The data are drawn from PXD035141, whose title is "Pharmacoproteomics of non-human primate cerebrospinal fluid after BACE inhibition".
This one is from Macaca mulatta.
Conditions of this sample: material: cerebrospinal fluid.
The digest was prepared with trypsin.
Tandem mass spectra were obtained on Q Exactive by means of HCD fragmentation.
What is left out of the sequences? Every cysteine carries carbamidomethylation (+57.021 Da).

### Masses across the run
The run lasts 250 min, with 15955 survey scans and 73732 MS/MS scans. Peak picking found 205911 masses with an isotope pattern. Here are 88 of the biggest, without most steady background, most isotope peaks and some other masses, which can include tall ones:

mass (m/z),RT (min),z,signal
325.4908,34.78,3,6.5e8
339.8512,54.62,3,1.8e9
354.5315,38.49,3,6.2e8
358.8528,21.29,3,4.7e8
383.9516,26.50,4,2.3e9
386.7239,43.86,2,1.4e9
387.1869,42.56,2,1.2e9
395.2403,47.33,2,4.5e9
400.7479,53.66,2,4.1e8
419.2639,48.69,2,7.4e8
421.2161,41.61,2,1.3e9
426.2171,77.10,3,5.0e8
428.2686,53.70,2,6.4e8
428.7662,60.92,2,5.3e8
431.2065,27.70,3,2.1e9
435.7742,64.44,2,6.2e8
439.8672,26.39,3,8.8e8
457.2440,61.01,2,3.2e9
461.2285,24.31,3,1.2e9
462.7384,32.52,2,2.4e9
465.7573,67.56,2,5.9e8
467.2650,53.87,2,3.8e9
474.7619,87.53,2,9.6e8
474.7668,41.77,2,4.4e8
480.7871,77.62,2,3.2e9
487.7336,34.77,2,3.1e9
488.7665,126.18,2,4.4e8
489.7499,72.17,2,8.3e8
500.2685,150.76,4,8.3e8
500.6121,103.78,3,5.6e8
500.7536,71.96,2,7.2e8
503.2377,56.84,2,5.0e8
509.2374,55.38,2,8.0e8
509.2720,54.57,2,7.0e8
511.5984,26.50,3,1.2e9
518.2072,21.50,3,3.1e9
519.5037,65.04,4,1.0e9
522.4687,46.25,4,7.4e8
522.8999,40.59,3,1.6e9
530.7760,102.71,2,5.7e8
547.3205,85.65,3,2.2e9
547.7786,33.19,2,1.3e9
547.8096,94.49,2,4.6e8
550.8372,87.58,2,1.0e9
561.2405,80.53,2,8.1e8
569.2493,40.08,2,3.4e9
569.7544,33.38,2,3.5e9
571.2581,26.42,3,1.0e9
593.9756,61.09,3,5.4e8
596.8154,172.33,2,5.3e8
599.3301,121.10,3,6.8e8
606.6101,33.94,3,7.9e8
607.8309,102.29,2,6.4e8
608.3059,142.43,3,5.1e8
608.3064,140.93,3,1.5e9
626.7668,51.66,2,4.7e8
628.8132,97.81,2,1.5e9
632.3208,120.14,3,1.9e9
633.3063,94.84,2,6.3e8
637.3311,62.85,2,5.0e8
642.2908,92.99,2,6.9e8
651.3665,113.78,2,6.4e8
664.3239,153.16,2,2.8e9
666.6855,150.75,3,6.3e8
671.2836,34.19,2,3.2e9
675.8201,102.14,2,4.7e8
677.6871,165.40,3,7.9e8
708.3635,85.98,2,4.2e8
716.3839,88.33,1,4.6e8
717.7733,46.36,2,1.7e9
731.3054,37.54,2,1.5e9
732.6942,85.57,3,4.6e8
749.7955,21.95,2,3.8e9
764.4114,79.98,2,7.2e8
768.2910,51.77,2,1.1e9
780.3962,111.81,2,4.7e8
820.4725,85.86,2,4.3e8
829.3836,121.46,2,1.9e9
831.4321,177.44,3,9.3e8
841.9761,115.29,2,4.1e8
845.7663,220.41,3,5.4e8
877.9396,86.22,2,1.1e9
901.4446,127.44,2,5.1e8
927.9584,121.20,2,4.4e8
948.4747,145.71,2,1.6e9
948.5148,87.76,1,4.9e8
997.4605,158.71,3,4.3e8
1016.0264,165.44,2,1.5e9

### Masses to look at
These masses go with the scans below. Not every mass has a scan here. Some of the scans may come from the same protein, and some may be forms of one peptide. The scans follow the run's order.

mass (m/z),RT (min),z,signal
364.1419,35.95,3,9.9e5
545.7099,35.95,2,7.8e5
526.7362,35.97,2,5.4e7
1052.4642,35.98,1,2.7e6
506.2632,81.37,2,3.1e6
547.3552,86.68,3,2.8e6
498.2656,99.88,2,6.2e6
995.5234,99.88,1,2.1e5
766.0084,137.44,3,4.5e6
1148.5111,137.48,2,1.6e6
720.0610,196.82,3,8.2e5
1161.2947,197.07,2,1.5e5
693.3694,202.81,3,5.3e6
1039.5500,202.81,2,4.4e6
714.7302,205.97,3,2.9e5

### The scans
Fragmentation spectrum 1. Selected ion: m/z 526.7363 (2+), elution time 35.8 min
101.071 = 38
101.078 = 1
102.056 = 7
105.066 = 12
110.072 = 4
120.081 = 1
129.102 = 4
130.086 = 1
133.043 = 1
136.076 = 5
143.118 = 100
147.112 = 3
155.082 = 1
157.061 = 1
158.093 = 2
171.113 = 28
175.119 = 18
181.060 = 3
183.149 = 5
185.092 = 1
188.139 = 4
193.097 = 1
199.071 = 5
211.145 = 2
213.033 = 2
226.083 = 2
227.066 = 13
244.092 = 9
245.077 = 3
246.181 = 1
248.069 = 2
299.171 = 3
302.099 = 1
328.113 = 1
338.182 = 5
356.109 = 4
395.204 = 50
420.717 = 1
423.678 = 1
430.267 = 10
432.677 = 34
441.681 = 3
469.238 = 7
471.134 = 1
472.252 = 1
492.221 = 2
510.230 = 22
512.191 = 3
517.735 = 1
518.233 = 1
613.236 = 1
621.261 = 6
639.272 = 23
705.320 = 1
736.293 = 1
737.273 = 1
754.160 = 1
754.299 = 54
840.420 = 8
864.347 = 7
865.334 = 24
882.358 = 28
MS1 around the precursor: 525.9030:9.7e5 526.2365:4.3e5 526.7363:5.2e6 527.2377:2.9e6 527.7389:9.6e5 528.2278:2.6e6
Putative peptide: GLQDEDGYR - 99%
Protein: Complement C4-B preproprotein (C4B, H9YW54)
Explained peaks:
mz,ion
143.118,a(2)
754.299,y(6)
395.204,y(3)
101.071,imm Q
432.677,y(7)-H2O++
882.358,y(7)
171.113,b(2)
865.334,y(7)-NH3
639.272,y(5)
510.230,y(4)
175.119,y(1)
227.066,internal DE-H2O
244.092,internal QD
864.347,y(7)-H2O
102.056,imm E
621.261,y(5)-H2O
338.182,y(2)
136.076,imm Y
441.681,y(7)++
245.077,internal DE
299.171,b(3)
158.093,y(1)-NH3
492.221,y(4)-H2O
518.233,prec-H2O++ 13C
517.735,prec-H2O++
302.099,internal EDG
736.293,y(6)-H2O
737.273,y(6)-NH3

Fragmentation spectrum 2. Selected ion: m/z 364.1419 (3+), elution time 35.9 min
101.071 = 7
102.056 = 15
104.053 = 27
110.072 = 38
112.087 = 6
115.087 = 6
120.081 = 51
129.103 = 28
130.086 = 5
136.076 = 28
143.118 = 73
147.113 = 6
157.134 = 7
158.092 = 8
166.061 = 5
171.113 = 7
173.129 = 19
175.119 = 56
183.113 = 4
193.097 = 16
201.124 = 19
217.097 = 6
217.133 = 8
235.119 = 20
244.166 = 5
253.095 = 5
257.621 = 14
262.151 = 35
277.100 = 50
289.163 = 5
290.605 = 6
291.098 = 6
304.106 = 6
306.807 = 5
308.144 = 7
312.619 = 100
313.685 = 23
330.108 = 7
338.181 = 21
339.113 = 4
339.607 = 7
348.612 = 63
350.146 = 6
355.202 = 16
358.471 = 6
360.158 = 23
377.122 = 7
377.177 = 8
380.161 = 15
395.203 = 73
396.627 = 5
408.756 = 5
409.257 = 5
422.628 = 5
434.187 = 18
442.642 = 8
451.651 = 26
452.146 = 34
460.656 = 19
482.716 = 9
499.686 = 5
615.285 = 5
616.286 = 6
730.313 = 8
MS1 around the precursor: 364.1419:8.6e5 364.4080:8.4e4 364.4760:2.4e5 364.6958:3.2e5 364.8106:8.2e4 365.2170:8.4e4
Against scan 1, this peptide measures about 37.95 Da heavier. Shared peaks include scan 1's b(2), y(1), y(2) and y(3). Moved by the same mass, divided by the ion's charge: scan 1's y(7)++ to 460.656.
Putative peptide: GLQDEDGYR with a calcium ion in place of two protons (+37.947 Da); the site is not settled - 90%
Protein: Complement C4-B preproprotein (C4B, H9YW54)
Explained peaks:
mz,ion
143.118,a(2)
395.203,y(3)
175.119,y(1)
452.146,b(4)
136.076,imm Y
451.651,y(7)-H2O++
338.181,y(2)
460.656,y(7)++
102.056,imm E
158.092,y(1)-NH3
101.071,imm Q
171.113,b(2)
112.087,imm R-NH3
396.627,y(6)++

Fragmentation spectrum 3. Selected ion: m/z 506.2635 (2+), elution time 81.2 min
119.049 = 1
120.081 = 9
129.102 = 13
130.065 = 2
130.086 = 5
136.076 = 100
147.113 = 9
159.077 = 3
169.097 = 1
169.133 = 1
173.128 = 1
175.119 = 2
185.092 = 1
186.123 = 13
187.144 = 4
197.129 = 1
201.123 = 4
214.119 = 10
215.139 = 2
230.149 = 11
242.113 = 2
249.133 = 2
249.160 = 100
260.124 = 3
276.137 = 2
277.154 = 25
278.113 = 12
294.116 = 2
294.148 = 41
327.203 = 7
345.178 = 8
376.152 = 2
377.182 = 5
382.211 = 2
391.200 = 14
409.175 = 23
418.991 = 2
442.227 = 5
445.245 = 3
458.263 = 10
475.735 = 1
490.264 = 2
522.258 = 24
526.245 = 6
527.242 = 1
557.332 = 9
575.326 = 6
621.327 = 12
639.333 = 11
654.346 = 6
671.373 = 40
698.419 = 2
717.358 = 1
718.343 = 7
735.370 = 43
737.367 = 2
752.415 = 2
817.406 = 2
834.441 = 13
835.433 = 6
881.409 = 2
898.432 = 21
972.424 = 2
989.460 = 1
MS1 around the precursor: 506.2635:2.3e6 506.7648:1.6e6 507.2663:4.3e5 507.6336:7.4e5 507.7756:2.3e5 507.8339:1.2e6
Putative peptide: IYNVLDM(ox)K - 99%
Protein: Complement C4-B preproprotein (C4B, H9YW54)
Explained peaks:
mz,ion
249.160,a(2)
136.076,imm Y
735.370,y(6)
294.148,y(2)
671.373,y(6)-CH4SO
277.154,b(2)
522.258,y(4)
409.175,y(3)
898.432,y(7)
391.200,b(3)
186.123,internal NV-CO
129.102,y(1)-H2O
621.327,y(5)
278.113,internal YN
230.149,y(2)-CH4SO
214.119,internal NV
458.263,y(4)-CH4SO
557.332,y(5)-CH4SO
147.113,y(1)
345.178,y(3)-CH4SO
718.343,y(6)-NH3
327.203,internal NVL
442.227,internal NVLD
130.086,y(1)-NH3
377.182,internal YNV
276.137,y(2)-H2O
881.409,y(7)-NH3
376.152,internal LDM(ox)
490.264,b(4)
717.358,y(6)-H2O

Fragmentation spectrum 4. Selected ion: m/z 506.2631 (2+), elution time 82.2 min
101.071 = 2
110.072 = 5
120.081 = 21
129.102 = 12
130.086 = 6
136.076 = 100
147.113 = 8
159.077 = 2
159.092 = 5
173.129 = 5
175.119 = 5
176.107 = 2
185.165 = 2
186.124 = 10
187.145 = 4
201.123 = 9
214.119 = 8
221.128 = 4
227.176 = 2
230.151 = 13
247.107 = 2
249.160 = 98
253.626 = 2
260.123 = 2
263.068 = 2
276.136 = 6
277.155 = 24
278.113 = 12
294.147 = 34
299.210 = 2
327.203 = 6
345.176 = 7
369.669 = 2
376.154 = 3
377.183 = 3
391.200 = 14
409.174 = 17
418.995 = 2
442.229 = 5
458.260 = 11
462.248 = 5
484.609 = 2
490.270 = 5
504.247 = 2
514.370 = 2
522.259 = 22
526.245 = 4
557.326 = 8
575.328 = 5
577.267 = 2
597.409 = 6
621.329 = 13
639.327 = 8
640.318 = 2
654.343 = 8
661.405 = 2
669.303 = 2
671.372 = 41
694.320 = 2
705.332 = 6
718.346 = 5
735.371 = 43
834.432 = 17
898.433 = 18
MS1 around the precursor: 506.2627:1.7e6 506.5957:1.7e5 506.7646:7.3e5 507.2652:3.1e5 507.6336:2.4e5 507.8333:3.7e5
Same precursor as scan 3. Recurring here: that scan's b(4), y(1), y(2), y(3), y(4), y(5), y(6) and y(7).
Putative peptide: IYNVLDM(ox)K - 99%
Protein: Complement C4-B preproprotein (C4B, H9YW54)
Explained peaks:
mz,ion
136.076,imm Y
249.160,a(2)
735.371,y(6)
671.372,y(6)-CH4SO
294.147,y(2)
277.155,b(2)
522.259,y(4)
898.433,y(7)
409.174,y(3)
834.432,y(7)-CH4SO
391.200,b(3)
621.329,y(5)
230.151,y(2)-CH4SO
278.113,internal YN
129.102,y(1)-H2O
458.260,y(4)-CH4SO
186.124,internal NV-CO
214.119,internal NV
147.113,y(1)
557.326,y(5)-CH4SO
345.176,y(3)-CH4SO
327.203,internal NVL
276.136,y(2)-H2O
130.086,y(1)-NH3
718.346,y(6)-NH3
442.229,internal NVLD
490.270,b(4)
377.183,internal YNV
376.154,internal LDM(ox)
263.068,internal DM(ox)
504.247,y(4)-H2O

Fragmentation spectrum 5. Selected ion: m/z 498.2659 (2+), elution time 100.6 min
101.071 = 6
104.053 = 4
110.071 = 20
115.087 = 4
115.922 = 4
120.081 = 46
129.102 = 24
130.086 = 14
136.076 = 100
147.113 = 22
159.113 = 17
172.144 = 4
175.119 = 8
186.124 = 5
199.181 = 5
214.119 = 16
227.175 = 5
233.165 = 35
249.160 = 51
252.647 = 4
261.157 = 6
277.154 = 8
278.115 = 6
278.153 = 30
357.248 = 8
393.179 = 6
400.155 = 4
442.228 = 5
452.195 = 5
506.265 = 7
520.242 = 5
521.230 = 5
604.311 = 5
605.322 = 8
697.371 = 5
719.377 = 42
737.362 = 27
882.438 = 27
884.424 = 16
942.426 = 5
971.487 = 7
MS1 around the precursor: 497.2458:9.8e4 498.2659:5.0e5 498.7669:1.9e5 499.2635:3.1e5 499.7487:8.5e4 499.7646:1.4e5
Relative to scan 4, the neutral mass is about 15.99 Da lighter. Recurring here: that scan's b(2) and y(1). Moved by the same mass: that scan's y(2) to 278.153, y(3) to 393.179, y(4) to 506.265, y(6) to 719.377, y(7) to 882.438.
Putative peptide: IYNVLDMK - 99%
Protein: Complement C4-B preproprotein (C4B, H9YW54)
Explained peaks:
mz,ion
136.076,imm Y
249.160,a(2)
719.377,y(6)
278.153,y(2)
882.438,y(7)
129.102,y(1)-H2O
147.113,y(1)
214.119,internal NV
130.086,y(1)-NH3
277.154,b(2)
506.265,y(4)
278.115,internal YN
393.179,y(3)
442.228,internal NVLD
186.124,internal NV-CO
104.053,imm M

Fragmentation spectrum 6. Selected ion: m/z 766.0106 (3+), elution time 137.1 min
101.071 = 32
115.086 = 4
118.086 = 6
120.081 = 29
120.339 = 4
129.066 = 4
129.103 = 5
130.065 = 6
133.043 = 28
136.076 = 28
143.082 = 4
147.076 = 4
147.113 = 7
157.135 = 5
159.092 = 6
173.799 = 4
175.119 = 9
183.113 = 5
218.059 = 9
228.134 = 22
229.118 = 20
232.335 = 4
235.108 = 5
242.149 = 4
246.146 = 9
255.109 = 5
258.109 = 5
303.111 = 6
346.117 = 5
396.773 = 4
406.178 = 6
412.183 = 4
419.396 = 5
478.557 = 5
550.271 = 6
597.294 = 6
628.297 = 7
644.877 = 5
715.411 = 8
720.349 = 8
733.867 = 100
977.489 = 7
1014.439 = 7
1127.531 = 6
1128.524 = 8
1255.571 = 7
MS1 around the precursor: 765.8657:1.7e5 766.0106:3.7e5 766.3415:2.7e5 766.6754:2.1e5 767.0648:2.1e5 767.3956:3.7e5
Putative peptide: AACAQLHDFLQEYGTQGCQV - 90%
Protein: Complement C4-B preproprotein (C4B, H9YW54)
Explained peaks:
mz,ion
101.071,imm Q
120.081,imm F
133.043,imm C(cam)
136.076,imm Y
228.134,y(2)-H2O
229.118,y(2)-NH3
246.146,y(2)
1014.439,b(9)
1255.571,b(11)
628.297,b(11)++
118.086,y(1)
303.111,b(3)
406.178,y(3)
1127.531,b(10)
346.117,internal QGC
115.086,a(2)
143.082,b(2)

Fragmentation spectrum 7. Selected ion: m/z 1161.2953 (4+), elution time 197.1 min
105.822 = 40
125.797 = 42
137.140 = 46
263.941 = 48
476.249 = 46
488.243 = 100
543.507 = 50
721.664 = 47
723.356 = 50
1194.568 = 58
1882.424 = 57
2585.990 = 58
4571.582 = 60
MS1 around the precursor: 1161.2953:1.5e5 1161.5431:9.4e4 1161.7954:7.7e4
Putative peptide: LEPGREYLIM(ox)GLDGATYDLEGHPQYLLDSNSWIEEMPSER as its M+2 isotope - 30%; alternatively LEP(ox)GREYLIMGLDGATYDLEGHPQYLLDSNSWIEEMPSER as its M+2 isotope - 20%; alternatively LEPGREYLIMGLDGATYDLEGHPQYLLDSNSWIEEM(ox)PSER as its M+2 isotope - 5%
Protein: Complement C4-B preproprotein (C4B, H9YW54), if the peptide is right
Explained peaks for the first candidate:
mz,ion
488.243,y(4)
1194.568,y(20)++
1882.424,b(33)++

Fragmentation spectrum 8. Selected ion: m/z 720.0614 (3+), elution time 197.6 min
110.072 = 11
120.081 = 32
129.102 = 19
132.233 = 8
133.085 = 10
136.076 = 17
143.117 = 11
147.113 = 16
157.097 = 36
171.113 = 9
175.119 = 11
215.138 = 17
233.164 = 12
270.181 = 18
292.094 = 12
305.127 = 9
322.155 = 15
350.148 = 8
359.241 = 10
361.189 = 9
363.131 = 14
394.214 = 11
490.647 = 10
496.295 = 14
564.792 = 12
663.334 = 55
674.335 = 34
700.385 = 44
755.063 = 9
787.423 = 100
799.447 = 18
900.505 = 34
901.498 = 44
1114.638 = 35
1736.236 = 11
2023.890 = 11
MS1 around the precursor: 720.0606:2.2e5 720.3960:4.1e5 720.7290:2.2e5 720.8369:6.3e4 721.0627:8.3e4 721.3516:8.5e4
Putative peptide: VGLSGM(ox)AIADITLLSGFHALR - 99%
Protein: Complement C4-B preproprotein (C4B, H9YW54)
Explained peaks:
mz,ion
787.423,y(7)
700.385,y(6)
157.097,b(2)
1114.638,y(10)
900.505,y(8)
120.081,imm F
129.102,a(2)
270.181,b(3)
799.447,y(15)++
215.138,internal IT
496.295,y(4)
363.131,internal SGM(ox)A
292.094,internal SGM(ox)
175.119,y(1)
143.117,internal GL-CO
394.214,y(7)++
110.072,imm H
359.241,y(3)
171.113,internal GL

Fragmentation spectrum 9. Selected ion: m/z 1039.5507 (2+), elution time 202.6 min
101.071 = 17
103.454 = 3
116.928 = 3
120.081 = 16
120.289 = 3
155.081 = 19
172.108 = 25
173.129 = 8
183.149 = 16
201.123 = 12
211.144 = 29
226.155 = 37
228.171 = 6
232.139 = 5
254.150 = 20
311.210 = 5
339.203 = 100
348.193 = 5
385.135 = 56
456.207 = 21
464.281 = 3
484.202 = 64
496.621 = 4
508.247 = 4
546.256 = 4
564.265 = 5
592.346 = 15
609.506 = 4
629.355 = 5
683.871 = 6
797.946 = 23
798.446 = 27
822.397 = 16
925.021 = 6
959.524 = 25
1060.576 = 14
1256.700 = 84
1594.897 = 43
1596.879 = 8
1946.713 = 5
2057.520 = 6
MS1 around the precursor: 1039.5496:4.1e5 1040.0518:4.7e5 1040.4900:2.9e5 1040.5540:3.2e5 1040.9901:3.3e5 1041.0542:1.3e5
Putative peptide: DDPGVPLQPVTPLQLFEGR - 90%
Protein: Complement C4-B preproprotein (C4B, H9YW54)
Explained peaks:
mz,ion
339.203,internal PLQ
1256.700,y(11)
484.202,b(5)
385.135,b(4)
1594.897,y(14)
211.144,internal PL
798.446,y(14)++ 13C
959.524,y(8)
797.946,y(14)++
456.207,a(5)
254.150,internal PGV
155.081,internal PG
101.071,imm Q
183.149,internal PL-CO
822.397,b(8)
120.081,imm F
592.346,internal PGVPLQ
1060.576,y(9)
201.123,internal VT
173.129,internal VT-CO
683.871,y(12)-H2O++
232.139,y(2)
508.247,y(4)

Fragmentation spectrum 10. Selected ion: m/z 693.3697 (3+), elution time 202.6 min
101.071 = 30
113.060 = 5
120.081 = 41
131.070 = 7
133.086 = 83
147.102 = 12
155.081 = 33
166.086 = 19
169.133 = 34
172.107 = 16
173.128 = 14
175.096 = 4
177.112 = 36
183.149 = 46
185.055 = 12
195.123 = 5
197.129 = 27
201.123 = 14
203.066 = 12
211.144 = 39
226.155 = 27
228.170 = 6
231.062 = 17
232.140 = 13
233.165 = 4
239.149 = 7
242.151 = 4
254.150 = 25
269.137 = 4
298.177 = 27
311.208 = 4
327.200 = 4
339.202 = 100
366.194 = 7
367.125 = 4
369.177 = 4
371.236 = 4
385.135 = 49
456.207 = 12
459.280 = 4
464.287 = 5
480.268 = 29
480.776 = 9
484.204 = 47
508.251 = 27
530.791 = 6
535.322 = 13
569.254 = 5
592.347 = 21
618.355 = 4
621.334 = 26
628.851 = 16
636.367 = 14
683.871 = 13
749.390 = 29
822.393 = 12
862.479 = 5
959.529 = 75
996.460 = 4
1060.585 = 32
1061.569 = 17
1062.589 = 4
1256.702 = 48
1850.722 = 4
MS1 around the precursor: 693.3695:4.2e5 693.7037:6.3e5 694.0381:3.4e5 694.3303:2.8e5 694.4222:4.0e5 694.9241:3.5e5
The same neutral mass as scan 9, at another charge and at about the same time. Shared peaks include that scan's b(4), b(5), b(8), y(2), y(4), y(8), y(9) and y(11).
Putative peptide: DDPGVPLQPVTPLQLFEGR - 99%
Protein: Complement C4-B preproprotein (C4B, H9YW54)
Explained peaks:
mz,ion
339.202,internal PLQ
959.529,y(8)
385.135,b(4)
1256.702,y(11)
484.204,b(5)
120.081,imm F
1060.585,y(9)
101.071,imm Q
480.268,y(8)++
749.390,y(6)
298.177,internal PVT
508.251,y(4)
621.334,y(5)
254.150,internal PGV
592.347,internal PGVPLQ
231.062,b(2)
628.851,y(11)++
636.367,internal PLQPVT
535.322,internal PLQPV
232.140,y(2)
683.871,y(12)-H2O++
822.393,b(8)
203.066,a(2)
456.207,a(5)
366.194,y(6)-H2O++
530.791,y(9)++
464.287,internal PGVPL
862.479,y(7)
369.177,internal DPGV
367.125,b(4)-H2O

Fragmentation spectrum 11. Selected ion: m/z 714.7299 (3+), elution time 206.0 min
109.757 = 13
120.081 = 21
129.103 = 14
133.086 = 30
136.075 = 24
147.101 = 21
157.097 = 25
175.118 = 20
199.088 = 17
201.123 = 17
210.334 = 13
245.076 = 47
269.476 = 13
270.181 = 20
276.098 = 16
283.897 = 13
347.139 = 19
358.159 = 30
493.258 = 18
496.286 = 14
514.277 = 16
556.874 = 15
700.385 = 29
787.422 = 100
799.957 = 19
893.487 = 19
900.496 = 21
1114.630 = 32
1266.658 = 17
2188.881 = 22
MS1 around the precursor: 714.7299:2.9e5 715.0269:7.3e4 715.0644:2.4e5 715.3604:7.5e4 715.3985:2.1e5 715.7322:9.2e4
Compared with scan 8, the neutral mass is about 15.99 Da lighter. Shared peaks include that scan's b(2), b(3), y(1), y(6), y(7), y(8) and y(10).
Putative peptide: VGLSGMAIADITLLSGFHALR - 90%
Protein: Complement C4-B preproprotein (C4B, H9YW54)
Explained peaks:
mz,ion
787.422,y(7)
1114.630,y(10)
700.385,y(6)
157.097,b(2)
120.081,imm F
900.496,y(8)
270.181,b(3)
175.118,y(1)
893.487,y(17)++
347.139,internal SGMA
201.123,internal LS
276.098,internal SGM
129.103,a(2)

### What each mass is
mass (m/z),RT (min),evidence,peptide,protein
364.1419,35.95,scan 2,"GLQDEDGYR plus a calcium ion in place of two protons (+37.947 Da), site not determined",C4B
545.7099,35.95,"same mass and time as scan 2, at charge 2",GLQDEDGYR with a calcium ion in place of two protons (+37.947 Da) (unlocalised),C4B
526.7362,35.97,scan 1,GLQDEDGYR,C4B
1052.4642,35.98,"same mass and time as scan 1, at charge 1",GLQDEDGYR,C4B
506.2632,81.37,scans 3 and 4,IYNVLDM(ox)K,C4B
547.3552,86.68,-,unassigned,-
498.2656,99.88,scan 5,IYNVLDMK,C4B
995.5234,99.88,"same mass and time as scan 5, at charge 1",IYNVLDMK,C4B
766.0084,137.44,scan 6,AACAQLHDFLQEYGTQGCQV,C4B
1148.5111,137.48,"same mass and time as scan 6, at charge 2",AACAQLHDFLQEYGTQGCQV,C4B
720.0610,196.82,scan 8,VGLSGM(ox)AIADITLLSGFHALR,C4B
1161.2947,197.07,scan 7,LEPGREYLIM(ox)GLDGATYDLEGHPQYLLDSNSWIEEMPSER as its M+2 isotope (only a guess),"C4B, if the peptide is right"
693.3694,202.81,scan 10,DDPGVPLQPVTPLQLFEGR,C4B
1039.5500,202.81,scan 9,DDPGVPLQPVTPLQLFEGR,C4B
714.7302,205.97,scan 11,VGLSGMAIADITLLSGFHALR,C4B

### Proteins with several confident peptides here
- Scans 1, 2, 3, 4, 5, 6, 8, 9, 10 and 11: 5 peptides of Complement C4-B preproprotein (C4B, H9YW54). These scans cover residues 1383-1390, 1429-1447, 1478-1498, 1605-1613 and 1725-1744 of its 1744 residues. Scan 7 may belong here too.